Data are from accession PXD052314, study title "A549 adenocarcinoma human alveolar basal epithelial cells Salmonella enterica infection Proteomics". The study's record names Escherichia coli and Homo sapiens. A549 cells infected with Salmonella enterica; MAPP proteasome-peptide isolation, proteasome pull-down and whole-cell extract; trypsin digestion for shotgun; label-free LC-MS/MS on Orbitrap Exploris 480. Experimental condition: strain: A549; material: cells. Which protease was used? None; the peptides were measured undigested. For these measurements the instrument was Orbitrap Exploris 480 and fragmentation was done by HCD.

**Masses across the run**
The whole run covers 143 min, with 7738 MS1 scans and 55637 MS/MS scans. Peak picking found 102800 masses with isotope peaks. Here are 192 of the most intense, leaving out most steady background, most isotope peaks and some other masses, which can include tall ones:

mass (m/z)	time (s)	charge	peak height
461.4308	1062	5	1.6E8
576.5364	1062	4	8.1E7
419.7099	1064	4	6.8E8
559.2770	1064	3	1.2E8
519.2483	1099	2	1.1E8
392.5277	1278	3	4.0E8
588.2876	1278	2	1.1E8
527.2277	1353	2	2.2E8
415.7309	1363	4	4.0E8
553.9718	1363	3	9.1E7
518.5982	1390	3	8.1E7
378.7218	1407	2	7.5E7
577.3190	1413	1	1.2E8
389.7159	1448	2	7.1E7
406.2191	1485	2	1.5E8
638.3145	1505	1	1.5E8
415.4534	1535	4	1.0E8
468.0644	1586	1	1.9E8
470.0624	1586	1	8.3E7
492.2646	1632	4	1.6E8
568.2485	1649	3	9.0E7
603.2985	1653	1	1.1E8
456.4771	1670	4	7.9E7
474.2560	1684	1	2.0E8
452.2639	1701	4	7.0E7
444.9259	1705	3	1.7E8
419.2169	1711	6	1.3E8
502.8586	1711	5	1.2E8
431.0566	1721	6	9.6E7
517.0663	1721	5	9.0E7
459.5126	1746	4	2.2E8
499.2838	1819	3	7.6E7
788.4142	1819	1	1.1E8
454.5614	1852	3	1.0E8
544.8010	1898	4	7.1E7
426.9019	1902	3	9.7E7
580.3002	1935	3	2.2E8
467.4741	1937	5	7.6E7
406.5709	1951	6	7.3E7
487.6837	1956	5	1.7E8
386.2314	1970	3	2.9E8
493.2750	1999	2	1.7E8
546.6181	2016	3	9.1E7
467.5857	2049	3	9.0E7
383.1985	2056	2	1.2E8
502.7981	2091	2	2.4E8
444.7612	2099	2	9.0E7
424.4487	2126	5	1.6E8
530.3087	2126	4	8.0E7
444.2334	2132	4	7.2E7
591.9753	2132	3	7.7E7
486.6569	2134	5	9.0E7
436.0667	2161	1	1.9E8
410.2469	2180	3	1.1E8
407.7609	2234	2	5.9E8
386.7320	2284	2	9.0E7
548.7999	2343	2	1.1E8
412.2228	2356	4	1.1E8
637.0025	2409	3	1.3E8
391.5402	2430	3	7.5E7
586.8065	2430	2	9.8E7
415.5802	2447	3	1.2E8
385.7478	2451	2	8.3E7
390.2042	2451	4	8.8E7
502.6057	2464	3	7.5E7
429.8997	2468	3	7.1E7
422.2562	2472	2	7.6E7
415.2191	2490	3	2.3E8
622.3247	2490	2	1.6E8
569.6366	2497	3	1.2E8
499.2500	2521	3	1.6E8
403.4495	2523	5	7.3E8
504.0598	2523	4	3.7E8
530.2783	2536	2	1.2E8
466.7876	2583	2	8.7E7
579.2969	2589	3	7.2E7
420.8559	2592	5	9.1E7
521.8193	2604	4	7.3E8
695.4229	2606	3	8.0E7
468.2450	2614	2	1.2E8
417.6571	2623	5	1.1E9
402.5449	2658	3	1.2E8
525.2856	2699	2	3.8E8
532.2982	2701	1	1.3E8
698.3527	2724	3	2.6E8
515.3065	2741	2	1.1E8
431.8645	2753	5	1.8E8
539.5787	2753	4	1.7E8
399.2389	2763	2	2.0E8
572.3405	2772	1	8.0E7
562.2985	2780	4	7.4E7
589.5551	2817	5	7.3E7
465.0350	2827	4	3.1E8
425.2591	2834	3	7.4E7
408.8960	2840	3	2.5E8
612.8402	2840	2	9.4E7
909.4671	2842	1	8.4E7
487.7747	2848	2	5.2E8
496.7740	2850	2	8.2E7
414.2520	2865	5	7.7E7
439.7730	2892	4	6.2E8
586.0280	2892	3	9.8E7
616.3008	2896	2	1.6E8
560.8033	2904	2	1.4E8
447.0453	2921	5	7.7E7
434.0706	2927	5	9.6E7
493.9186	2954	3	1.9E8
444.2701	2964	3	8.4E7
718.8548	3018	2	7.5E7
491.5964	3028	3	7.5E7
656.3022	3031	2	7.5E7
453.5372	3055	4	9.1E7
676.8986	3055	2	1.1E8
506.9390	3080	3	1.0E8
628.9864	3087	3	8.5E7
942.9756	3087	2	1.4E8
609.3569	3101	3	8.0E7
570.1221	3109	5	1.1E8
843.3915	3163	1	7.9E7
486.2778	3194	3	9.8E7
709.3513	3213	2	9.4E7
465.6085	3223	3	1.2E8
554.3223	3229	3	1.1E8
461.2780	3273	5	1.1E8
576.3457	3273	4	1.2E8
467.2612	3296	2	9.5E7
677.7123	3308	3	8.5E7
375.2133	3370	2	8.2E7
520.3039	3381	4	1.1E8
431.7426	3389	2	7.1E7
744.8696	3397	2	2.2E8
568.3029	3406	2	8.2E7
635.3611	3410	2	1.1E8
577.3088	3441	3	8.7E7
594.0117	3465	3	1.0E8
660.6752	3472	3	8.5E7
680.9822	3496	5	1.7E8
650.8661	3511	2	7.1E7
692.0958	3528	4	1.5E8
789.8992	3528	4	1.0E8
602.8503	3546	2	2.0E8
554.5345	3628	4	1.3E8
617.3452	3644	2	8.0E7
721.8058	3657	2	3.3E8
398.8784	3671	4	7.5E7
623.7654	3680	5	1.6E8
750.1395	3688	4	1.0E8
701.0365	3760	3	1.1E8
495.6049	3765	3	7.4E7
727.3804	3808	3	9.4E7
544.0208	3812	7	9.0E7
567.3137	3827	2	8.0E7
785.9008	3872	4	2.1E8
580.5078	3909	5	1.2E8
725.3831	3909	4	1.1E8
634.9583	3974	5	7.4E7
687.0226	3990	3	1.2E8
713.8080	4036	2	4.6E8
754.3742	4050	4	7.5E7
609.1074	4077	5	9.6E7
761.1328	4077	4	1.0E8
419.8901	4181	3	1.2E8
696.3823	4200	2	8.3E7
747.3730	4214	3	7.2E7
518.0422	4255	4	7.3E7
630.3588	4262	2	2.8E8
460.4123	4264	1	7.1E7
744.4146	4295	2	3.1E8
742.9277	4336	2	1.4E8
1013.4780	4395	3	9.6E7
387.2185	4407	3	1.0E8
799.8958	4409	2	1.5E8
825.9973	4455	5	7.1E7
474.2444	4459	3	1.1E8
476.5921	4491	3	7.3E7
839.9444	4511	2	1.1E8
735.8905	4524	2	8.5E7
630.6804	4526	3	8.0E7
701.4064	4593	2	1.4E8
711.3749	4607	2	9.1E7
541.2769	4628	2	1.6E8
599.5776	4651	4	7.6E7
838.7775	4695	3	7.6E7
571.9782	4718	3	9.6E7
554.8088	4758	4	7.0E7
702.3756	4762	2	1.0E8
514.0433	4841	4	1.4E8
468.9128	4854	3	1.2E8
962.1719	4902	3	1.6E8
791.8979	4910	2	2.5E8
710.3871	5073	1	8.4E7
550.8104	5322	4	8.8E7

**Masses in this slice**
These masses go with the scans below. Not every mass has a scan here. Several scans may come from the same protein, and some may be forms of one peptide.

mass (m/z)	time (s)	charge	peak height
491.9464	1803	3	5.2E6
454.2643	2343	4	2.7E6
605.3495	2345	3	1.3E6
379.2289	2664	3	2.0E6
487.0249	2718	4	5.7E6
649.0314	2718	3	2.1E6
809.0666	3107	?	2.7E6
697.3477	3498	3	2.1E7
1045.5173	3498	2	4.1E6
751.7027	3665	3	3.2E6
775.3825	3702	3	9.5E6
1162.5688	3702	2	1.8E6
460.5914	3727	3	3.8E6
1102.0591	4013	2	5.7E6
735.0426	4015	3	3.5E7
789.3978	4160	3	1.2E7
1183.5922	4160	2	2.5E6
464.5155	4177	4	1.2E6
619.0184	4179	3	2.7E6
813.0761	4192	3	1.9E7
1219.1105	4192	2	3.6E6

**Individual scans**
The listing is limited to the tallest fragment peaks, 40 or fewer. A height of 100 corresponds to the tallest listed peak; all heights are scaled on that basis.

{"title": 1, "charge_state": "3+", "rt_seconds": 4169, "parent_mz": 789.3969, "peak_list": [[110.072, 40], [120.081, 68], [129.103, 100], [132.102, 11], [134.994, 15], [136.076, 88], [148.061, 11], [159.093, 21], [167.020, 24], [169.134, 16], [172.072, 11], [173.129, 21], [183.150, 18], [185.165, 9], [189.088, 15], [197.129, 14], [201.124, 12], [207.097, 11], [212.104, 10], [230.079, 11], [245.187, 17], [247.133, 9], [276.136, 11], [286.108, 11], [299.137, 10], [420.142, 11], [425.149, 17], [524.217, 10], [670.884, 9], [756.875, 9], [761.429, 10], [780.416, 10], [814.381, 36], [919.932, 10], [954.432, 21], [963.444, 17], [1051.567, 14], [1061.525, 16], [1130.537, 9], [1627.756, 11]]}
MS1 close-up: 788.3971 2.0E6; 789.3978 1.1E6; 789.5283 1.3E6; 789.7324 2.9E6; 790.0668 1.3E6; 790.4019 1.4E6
Fragment matches: 136.076 imm. Y; 110.072 imm. H; 814.381 b14++; 159.093 imm. W; 954.432 b17-H2O++; 963.444 b17++; 245.187 y2+; 1627.756 b14+; 132.102 y1+; 919.932 b16++; 299.137 int(PNS); 756.875 b13++
Proposed peptide: YSALGSHREEPWVDPNSPVLL, good, 90%

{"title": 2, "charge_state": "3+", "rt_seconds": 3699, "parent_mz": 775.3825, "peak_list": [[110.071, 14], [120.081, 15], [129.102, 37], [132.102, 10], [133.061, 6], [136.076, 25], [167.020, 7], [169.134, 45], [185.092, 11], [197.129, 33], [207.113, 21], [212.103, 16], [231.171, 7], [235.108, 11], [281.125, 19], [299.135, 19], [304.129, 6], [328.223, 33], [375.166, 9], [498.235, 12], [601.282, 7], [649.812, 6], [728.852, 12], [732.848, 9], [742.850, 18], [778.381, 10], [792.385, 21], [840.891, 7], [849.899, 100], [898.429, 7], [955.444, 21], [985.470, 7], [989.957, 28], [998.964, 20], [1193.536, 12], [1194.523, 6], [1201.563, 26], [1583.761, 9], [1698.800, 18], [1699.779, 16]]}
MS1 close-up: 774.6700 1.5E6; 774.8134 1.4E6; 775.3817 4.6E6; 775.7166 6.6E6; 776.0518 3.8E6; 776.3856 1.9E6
Fragment matches: 849.899 b15++; 169.134 int(PV-CO); 197.129 int(PV); 328.223 y3+; 989.957 b18-H2O++; 1201.563 b11+; 136.076 imm. Y; 207.113 a2+; 792.385 b14++; 955.444 b17++; 998.964 b18++; 281.125 int(PNS-H2O); 299.135 int(PNS); 1698.800 b15+; 742.850 b13++; 212.103 int(PN); 110.071 imm. H; 498.235 int(PWVD); 235.108 b2+; 185.092 int(SP); 132.102 y1+; 1583.761 b14+; 375.166 b4-H2O+; 231.171 y2+; 601.282 b11++; 840.891 b15-H2O++; 898.429 b16++; 304.129 b3-H2O+; 649.812 b12++
Proposed peptide: AYSALGSHREEPWVDPNSPVL, firm, 99%

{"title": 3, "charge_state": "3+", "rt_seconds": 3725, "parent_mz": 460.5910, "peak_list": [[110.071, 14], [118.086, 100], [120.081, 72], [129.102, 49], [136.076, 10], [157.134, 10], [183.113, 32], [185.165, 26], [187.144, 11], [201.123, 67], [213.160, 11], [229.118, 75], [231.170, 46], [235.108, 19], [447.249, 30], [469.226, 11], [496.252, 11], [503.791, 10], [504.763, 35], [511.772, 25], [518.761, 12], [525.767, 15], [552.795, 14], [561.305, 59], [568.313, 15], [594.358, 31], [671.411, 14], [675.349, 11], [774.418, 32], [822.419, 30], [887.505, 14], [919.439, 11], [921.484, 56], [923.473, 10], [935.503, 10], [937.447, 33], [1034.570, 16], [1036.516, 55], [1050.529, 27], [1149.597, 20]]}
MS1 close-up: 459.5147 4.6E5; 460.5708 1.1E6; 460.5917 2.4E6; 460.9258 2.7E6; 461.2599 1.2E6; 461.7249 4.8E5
Fragment matches: 118.086 y1+; 229.118 b2+; 120.081 imm. F; 201.123 a2+; 231.170 y2+; 937.447 b8+; 822.419 b7+; 1050.529 b9+; 1149.597 b10+; 525.767 b9++; 469.226 b8++; 919.439 b8-H2O+; 213.160 y2-H2O+
Proposed peptide: LDFCKSKDIVLV, firm, 99%

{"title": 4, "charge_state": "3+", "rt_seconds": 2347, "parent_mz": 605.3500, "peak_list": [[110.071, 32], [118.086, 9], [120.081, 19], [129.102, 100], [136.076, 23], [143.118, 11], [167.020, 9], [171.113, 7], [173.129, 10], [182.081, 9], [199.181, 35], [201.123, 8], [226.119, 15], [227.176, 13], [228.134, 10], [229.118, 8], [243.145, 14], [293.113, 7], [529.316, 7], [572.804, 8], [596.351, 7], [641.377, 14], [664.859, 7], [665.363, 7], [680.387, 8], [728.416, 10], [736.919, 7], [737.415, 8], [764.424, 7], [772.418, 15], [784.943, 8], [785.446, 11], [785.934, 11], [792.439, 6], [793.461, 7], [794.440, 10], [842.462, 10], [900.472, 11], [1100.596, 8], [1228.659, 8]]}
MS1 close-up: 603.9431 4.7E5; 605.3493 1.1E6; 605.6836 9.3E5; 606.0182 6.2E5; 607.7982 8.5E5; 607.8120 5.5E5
Fragment matches: 199.181 a2+; 136.076 imm. Y; 227.176 b2+; 785.934 y14-NH3++; 785.446 b14++ 13C; 842.462 y15-NH3++; 228.134 y2-H2O+; 794.440 y14++; 118.086 y1+; 784.943 b14++; 229.118 y2-NH3+; 737.415 y13++; 665.363 y12-NH3++ 13C; 664.859 y12-NH3++
Proposed peptide: ILNKPGLKYKPVCNQV, good, 90%

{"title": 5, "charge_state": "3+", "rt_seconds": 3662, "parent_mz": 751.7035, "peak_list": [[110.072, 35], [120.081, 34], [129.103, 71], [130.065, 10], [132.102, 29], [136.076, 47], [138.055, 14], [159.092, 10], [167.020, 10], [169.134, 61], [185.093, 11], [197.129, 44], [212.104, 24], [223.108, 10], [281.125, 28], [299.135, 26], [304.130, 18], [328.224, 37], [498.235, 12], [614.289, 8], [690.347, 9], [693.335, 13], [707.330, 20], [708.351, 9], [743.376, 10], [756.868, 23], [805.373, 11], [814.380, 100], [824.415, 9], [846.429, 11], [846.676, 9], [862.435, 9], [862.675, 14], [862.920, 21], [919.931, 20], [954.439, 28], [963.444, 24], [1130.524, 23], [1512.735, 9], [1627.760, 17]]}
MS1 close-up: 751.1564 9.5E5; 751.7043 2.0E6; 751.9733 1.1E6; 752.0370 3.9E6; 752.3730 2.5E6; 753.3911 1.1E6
Compared with scan 2, the neutral mass is about 71.04 Da lighter. Recurring here: that scan's y1+ and y3+. Shifted by that mass, divided by the ion's charge: scan 2's b11+ to 1130.524 (b10+ here), b12++ to 614.289 (b11++ here), b13++ to 707.330 (b12++ here), b14+ to 1512.735 (b13+ here), b14++ to 756.868 (b13++ here).
Fragment matches: 814.380 b14++; 169.134 int(PV-CO); 136.076 imm. Y; 197.129 int(PV); 328.224 y3+; 110.072 imm. H; 132.102 y1+; 954.439 b17-H2O++; 281.125 int(PNS-H2O); 299.135 int(PNS); 963.444 b17++; 212.104 int(PN); 1130.524 b10+; 756.868 b13++; 919.931 b16++; 707.330 b12++; 304.130 b3-H2O+; 1627.760 b14+; 498.235 int(PWVD); 185.093 int(SP); 805.373 b14-H2O++; 223.108 a2+; 159.092 imm. W; 1512.735 b13+; 614.289 b11++
Proposed peptide: YSALGSHREEPWVDPNSPVL, good, 90%

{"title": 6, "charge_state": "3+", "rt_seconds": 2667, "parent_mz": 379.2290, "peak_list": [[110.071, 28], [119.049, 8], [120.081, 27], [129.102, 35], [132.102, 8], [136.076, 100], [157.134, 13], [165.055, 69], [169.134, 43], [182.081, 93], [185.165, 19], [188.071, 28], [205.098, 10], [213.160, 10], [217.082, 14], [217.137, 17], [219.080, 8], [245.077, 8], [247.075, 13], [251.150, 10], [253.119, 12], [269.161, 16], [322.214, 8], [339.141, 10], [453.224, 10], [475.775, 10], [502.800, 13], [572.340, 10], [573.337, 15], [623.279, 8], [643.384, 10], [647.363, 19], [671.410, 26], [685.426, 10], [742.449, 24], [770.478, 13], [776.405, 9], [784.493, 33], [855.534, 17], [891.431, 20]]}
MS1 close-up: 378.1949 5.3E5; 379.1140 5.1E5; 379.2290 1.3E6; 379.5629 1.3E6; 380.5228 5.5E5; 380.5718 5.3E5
Fragment matches: 136.076 imm. Y; 182.081 y1+; 784.493 b7+; 671.410 b6+; 253.119 y2+; 572.340 b5+
Proposed peptide: KSKDIVLVAY, firm, 99%

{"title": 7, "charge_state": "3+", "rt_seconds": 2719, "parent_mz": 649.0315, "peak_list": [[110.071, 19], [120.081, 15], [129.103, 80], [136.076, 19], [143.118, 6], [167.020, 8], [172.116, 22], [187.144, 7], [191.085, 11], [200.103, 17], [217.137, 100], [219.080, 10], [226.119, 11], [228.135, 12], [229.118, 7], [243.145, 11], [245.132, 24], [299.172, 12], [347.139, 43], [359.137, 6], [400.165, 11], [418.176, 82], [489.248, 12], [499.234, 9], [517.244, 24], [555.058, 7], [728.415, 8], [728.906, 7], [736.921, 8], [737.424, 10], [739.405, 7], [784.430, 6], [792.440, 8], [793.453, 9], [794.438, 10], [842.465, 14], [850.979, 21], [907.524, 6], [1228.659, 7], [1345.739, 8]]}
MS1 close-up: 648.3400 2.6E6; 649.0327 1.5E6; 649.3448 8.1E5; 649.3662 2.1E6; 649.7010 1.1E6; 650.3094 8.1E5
Fragment matches: 217.137 a2+; 245.132 b2+; 850.979 y15++; 136.076 imm. Y; 842.465 y15-NH3++; 228.135 y2-H2O+; 737.424 y13++; 794.438 y14++; 793.453 b14++; 1345.739 y12+; 229.118 y2-NH3+; 728.906 y13-NH3++; 907.524 y16++
Proposed peptide: MILNKPGLKYKPVCNQV, good, 90%

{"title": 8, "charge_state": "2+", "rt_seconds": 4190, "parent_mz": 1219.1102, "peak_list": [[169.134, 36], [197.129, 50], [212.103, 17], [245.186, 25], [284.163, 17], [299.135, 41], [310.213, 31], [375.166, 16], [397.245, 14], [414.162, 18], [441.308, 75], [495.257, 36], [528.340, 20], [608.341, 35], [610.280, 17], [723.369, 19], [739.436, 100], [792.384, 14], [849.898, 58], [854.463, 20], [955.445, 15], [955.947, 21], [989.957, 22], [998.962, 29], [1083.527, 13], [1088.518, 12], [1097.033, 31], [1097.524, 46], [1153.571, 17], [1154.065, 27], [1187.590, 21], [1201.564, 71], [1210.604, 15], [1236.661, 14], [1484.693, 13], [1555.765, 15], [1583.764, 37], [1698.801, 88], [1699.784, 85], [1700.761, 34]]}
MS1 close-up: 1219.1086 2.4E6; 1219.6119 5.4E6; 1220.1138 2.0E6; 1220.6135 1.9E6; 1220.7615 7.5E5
Against scan 1, this peptide measures about 71.04 Da heavier. The peaks in common include scan 1's y2+. Moved by the same mass, divided by the ion's charge: scan 1's b13++ to 792.384 (b14++ here), b14+ to 1698.801 (b15+ here), b14++ to 849.898 (b15++ here), b16++ to 955.445 (b17++ here), b17++ to 998.962 (b18++ here).
Fragment matches: 739.436 y7+; 1698.801 b15+; 441.308 y4+; 1201.564 b11+; 849.898 b15++; 197.129 int(PV); 299.135 int(PNS); 1583.764 b14+; 169.134 int(PV-CO); 495.257 int(PNSPV); 608.341 int(PNSPVL); 310.213 int(PVL); 1097.033 b20++; 998.962 b18++; 1154.065 b21++ 13C; 245.186 y2+; 989.957 b18-H2O++; 955.947 b17++ 13C; 528.340 y5+; 854.463 y8+; 414.162 int(DPNS); 212.103 int(PN); 284.163 int(SPV); 1153.571 b21++; 375.166 b4-H2O+; 955.445 b17++; 1555.765 a14+; 1210.604 precursor-NH3++; 397.245 int(SPVL); 1236.661 y11+; 792.384 b14++; 1484.693 b13+; 1088.518 b20-NH3++
Proposed peptide: AYSALGSHREEPWVDPNSPVLL, good, 90%

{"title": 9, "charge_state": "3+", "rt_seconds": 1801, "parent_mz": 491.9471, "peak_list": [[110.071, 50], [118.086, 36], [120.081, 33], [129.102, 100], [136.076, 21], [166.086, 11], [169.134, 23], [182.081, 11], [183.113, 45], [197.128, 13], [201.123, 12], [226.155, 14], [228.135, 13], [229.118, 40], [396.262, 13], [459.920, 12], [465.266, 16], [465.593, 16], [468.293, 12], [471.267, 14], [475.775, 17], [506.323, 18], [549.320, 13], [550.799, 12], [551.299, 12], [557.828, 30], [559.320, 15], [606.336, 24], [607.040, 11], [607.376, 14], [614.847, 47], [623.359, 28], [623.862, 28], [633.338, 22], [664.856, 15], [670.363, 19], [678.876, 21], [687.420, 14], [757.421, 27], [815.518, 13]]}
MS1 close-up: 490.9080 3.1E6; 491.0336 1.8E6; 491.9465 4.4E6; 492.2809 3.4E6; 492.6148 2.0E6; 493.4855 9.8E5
Fragment matches: 614.847 b11++; 229.118 y2-NH3+; 118.086 y1+; 557.828 b10++; 606.336 b11-NH3++; 678.876 b12++; 136.076 imm. Y; 670.363 b12-NH3++; 506.323 b9++; 664.856 y12-NH3++; 687.420 b6+; 226.155 b2+; 228.135 y2-H2O+; 396.262 b4+; 815.518 b7+; 549.320 b10-NH3++
Proposed peptide: KPGLKYKPVCNQV, firm, 99%

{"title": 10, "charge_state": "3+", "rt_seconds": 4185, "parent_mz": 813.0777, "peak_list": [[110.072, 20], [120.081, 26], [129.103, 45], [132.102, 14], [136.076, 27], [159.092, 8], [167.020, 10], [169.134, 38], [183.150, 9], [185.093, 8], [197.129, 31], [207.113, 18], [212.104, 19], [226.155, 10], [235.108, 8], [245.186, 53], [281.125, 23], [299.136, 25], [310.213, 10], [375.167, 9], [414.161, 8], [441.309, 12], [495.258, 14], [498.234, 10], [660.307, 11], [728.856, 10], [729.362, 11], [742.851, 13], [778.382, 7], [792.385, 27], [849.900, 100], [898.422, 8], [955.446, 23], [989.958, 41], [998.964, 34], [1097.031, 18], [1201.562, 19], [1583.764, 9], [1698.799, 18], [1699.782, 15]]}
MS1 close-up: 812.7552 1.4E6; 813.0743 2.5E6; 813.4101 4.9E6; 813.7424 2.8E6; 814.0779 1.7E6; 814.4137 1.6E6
Same neutral mass as scan 8, in a different charge state and at about the same time. Shared peaks include scan 8's b14++, b15+, b15++, b17++, b18++, b20++, y2+ and y4+.
Fragment matches: 849.900 b15++; 245.186 y2+; 989.958 b18-H2O++; 169.134 int(PV-CO); 998.964 b18++; 197.129 int(PV); 136.076 imm. Y; 792.385 b14++; 299.136 int(PNS); 955.446 b17++; 281.125 int(PNS-H2O); 110.072 imm. H; 212.104 int(PN); 1201.562 b11+; 1097.031 b20++; 207.113 a2+; 1698.799 b15+; 495.258 int(PNSPV); 132.102 y1+; 742.851 b13++; 441.309 y4+; 310.213 int(PVL); 498.234 int(PWVD); 375.167 b4-H2O+; 1583.764 b14+; 159.092 imm. W; 898.422 b16++; 235.108 b2+; 414.161 int(DPNS); 185.093 int(SP)
Proposed peptide: AYSALGSHREEPWVDPNSPVLL, good, 90%

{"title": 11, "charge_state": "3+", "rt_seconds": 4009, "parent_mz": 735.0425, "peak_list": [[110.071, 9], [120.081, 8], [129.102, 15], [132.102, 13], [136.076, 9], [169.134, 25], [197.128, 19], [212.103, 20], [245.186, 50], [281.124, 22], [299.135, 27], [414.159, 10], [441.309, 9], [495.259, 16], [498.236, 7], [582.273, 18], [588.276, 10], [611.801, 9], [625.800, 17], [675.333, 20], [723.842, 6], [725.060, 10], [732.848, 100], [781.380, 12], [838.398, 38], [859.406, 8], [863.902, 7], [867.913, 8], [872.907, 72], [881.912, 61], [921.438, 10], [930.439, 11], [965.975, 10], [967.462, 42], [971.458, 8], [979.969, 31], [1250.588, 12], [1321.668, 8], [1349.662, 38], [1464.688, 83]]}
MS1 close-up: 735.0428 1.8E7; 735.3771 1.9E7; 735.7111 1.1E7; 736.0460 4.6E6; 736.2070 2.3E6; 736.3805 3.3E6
Against scan 1, the neutral mass is about 163.06 Da lighter. Shared peaks include scan 1's y1+ and y2+. Moved by the same mass, divided by the ion's charge: scan 1's b13++ to 675.333 (b12++ here), b14+ to 1464.688 (b13+ here), b14++ to 732.848 (b13++ here), b16++ to 838.398 (b15++ here), b17++ to 881.912 (b16++ here).
Fragment matches: 732.848 b13++; 1464.688 b13+; 872.907 b16-H2O++; 881.912 b16++; 245.186 y2+; 967.462 b9+; 838.398 b15++; 1349.662 b12+; 979.969 b18++; 299.135 int(PNS); 169.134 int(PV-CO); 281.124 int(PNS-H2O); 675.333 b12++; 212.103 int(PN); 197.128 int(PV); 625.800 b11++; 495.259 int(PNSPV); 132.102 y1+; 1250.588 b11+; 781.380 b14++; 930.439 b17++; 921.438 b17-H2O++; 414.159 int(DPNS); 110.071 imm. H; 441.309 y4+; 1321.668 a12+; 971.458 b18-NH3++; 498.236 int(PWVD); 723.842 b13-H2O++
Proposed peptide: SALGSHREEPWVDPNSPVLL, firm, 99%

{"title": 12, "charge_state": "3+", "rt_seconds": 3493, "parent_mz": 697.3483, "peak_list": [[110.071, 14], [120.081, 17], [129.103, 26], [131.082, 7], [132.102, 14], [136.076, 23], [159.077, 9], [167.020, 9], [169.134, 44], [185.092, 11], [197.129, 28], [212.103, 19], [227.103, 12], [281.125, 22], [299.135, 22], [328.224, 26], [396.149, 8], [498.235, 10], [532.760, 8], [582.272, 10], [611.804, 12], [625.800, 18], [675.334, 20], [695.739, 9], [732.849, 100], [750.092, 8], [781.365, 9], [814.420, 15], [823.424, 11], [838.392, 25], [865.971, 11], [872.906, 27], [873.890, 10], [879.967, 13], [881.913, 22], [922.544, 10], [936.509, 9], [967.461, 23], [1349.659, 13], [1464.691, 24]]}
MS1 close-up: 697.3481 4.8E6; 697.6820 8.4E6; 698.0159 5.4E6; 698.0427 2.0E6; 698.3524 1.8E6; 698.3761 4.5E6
Against scan 11, this peptide measures about 113.08 Da lighter. Recurring here: that scan's b11++, b12+, b12++, b13+, b13++, b15++, b16++ and y1+. Moved by the same mass: that scan's y4+ to 328.224 (y3+ here).
Fragment matches: 732.849 b13++; 169.134 int(PV-CO); 197.129 int(PV); 872.906 b16-H2O++; 328.224 y3+; 838.392 b15++; 1464.691 b13+; 967.461 b9+; 299.135 int(PNS); 281.125 int(PNS-H2O); 881.913 b16++; 675.334 b12++; 212.103 int(PN); 625.800 b11++; 132.102 y1+; 110.071 imm. H; 1349.659 b12+; 227.103 int(EP); 823.424 y8-NH3+; 185.092 int(SP); 498.235 int(PWVD); 159.077 b2+; 532.760 b10++; 131.082 a2+
Proposed peptide: SALGSHREEPWVDPNSPVL, firm, 99%

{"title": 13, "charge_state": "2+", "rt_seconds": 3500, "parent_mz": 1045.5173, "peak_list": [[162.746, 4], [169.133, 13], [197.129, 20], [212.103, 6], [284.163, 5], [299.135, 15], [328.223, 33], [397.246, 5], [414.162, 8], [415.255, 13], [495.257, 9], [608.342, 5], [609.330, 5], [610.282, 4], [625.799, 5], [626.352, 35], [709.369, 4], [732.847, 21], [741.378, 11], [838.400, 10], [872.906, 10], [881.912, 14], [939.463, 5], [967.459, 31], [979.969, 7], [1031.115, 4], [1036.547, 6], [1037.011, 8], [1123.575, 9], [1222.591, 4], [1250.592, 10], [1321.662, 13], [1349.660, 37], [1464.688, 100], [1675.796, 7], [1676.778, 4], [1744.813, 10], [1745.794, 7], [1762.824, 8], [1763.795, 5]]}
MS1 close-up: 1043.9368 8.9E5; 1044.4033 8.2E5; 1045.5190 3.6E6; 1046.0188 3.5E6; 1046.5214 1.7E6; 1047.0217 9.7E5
Same neutral mass as scan 12, in a different charge state and at about the same time. Recurring here: scan 12's b9+, b11++, b12+, b13+, b13++, b16++ and y3+.
Fragment matches: 1464.688 b13+; 1349.660 b12+; 626.352 y6+; 328.223 y3+; 967.459 b9+; 732.847 b13++; 197.129 int(PV); 299.135 int(PNS); 881.912 b16++; 1321.662 a12+; 169.133 int(PV-CO); 415.255 y4+; 741.378 y7+; 1250.592 b11+; 1744.813 b16-H2O+; 872.906 b16-H2O++; 495.257 int(PNSPV); 1123.575 y10+; 414.162 int(DPNS); 1762.824 b16+; 1037.011 precursor-NH3++; 1745.794 b16-NH3+; 1675.796 b15+; 979.969 b18++; 212.103 int(PN); 625.799 b11++; 939.463 a9+; 608.342 y6-H2O+; 397.246 y4-H2O+; 284.163 int(SPV); 609.330 y6-NH3+; 1222.591 a11+; 709.369 b7+
Proposed peptide: SALGSHREEPWVDPNSPVL, firm, 99%

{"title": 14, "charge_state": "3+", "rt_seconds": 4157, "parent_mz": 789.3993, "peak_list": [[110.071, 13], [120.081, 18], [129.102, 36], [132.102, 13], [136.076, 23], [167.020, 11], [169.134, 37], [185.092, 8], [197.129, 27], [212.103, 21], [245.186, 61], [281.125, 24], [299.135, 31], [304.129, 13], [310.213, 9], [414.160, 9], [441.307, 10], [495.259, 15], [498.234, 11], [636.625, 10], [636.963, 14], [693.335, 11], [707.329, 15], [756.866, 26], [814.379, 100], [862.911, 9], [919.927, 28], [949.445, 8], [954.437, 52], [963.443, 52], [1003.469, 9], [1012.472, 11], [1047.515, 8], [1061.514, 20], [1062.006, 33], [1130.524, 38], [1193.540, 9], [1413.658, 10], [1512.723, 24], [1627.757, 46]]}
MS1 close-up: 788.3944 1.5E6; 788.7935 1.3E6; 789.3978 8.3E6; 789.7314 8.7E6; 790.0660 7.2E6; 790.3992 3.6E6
The same precursor as scan 1 and at about the same time. Shared peaks include that scan's b13++, b14+, b14++, b16++, b17++, y1+ and y2+.
Fragment matches: 814.379 b14++; 245.186 y2+; 963.443 b17++; 954.437 b17-H2O++; 1627.757 b14+; 1130.524 b10+; 169.134 int(PV-CO); 1062.006 b19++ 13C; 299.135 int(PNS); 919.927 b16++; 197.129 int(PV); 756.866 b13++; 1512.723 b13+; 281.125 int(PNS-H2O); 136.076 imm. Y; 212.103 int(PN); 1061.514 b19++; 495.259 int(PNSPV); 707.329 b12++; 132.102 y1+; 304.129 b3-H2O+; 110.071 imm. H; 498.234 int(PWVD); 441.307 y4+; 1413.658 b12+; 414.160 int(DPNS); 310.213 int(PVL); 862.911 b15++; 185.092 int(SP)
Proposed peptide: YSALGSHREEPWVDPNSPVLL, good, 90%

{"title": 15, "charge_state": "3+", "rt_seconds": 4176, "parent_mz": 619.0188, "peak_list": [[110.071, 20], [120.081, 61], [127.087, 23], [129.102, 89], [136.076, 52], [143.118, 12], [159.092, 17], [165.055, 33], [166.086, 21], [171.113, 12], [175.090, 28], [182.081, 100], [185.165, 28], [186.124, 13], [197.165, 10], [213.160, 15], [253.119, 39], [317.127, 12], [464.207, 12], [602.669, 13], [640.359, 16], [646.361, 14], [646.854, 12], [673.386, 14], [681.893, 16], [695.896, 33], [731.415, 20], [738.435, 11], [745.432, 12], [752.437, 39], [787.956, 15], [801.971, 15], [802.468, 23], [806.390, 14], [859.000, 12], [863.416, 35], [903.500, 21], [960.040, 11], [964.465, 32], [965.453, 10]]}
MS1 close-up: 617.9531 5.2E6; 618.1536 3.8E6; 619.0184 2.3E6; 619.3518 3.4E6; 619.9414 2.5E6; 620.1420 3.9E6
Fragment matches: 182.081 y1+; 120.081 imm. F; 136.076 imm. Y; 253.119 y2+; 752.437 b13++; 695.896 b12++; 802.468 b14++ 13C; 801.971 b14++; 646.361 b11++
Proposed peptide: KLLDFCKSKDIVLVAY, good, 90%

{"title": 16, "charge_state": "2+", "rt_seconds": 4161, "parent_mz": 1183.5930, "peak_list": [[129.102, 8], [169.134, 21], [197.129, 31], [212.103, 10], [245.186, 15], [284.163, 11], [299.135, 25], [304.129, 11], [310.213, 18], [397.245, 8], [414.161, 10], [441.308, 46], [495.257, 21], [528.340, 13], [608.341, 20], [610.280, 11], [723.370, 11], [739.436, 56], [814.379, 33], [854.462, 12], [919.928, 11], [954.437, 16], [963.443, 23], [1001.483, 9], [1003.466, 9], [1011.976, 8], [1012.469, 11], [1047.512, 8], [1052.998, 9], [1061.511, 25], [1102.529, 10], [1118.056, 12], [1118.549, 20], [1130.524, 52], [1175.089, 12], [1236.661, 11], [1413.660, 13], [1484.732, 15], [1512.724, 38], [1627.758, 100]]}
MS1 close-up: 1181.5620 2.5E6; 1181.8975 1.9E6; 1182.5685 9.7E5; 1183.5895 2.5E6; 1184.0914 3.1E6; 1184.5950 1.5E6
The same neutral mass as scan 1, in a different charge state and at about the same time. The peaks in common include scan 1's b14+, b14++, b16++, b17++ and y2+.
Fragment matches: 1627.758 b14+; 739.436 y7+; 1130.524 b10+; 441.308 y4+; 1512.724 b13+; 814.379 b14++; 197.129 int(PV); 1061.511 b19++; 299.135 int(PNS); 963.443 b17++; 169.134 int(PV-CO); 495.257 int(PNSPV); 1118.549 b20++ 13C; 608.341 int(PNSPVL); 310.213 int(PVL); 954.437 b17-H2O++; 245.186 y2+; 1484.732 a13+; 1413.660 b12+; 528.340 y5+; 1118.056 b20++; 854.462 y8+; 1175.089 precursor-NH3++; 919.928 b16++; 1012.469 b18++ 13C; 1236.661 y11+; 304.129 b3-H2O+; 284.163 int(SPV); 212.103 int(PN); 414.161 int(DPNS); 1102.529 a10+; 1001.483 b9+; 1003.466 b18-NH3++; 1052.998 b19-NH3++; 397.245 int(SPVL); 1011.976 b18++
Proposed peptide: YSALGSHREEPWVDPNSPVLL, firm, 99%

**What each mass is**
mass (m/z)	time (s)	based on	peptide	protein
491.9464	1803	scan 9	KPGLKYKPVCNQV	AKR1C1 (or a close relative)
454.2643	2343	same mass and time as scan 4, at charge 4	ILNKPGLKYKPVCNQV	AKR1C1 (or a close relative)
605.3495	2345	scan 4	ILNKPGLKYKPVCNQV	AKR1C1 (or a close relative)
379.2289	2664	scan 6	KSKDIVLVAY	AKR1C1 (or a close relative)
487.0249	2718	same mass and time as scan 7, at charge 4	MILNKPGLKYKPVCNQV	AKR1C1 (or a close relative)
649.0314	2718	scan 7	MILNKPGLKYKPVCNQV	AKR1C1 (or a close relative)
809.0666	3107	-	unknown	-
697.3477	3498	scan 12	SALGSHREEPWVDPNSPVL	AKR1C1 (or a close relative)
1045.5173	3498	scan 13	SALGSHREEPWVDPNSPVL	AKR1C1 (or a close relative)
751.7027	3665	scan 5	YSALGSHREEPWVDPNSPVL	AKR1C1 (or a close relative)
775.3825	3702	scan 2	AYSALGSHREEPWVDPNSPVL	AKR1C1 (or a close relative)
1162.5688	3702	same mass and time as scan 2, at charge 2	AYSALGSHREEPWVDPNSPVL	AKR1C1 (or a close relative)
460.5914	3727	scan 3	LDFCKSKDIVLV	AKR1C1 (or a close relative)
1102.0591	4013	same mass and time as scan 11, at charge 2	SALGSHREEPWVDPNSPVLL	AKR1C1 (or a close relative)
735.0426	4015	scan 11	SALGSHREEPWVDPNSPVLL	AKR1C1 (or a close relative)
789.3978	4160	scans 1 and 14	YSALGSHREEPWVDPNSPVLL	AKR1C1 (or a close relative)
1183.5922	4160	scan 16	YSALGSHREEPWVDPNSPVLL	AKR1C1 (or a close relative)
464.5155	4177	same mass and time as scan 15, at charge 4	KLLDFCKSKDIVLVAY	AKR1C1 (or a close relative)
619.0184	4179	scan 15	KLLDFCKSKDIVLVAY	AKR1C1 (or a close relative)
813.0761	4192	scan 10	AYSALGSHREEPWVDPNSPVLL	AKR1C1 (or a close relative)
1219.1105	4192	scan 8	AYSALGSHREEPWVDPNSPVLL	AKR1C1 (or a close relative)

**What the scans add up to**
- Scans 1, 2, 3, 4, 5, 6, 7, 8, 9, 10, 11, 12, 13, 14, 15 and 16: 12 peptides of Aldo-keto reductase family 1 member C1 (AKR1C1, Q04828). These scans cover residues 175-191 and 201-236 of its 323 residues. Each could also come from a close relative.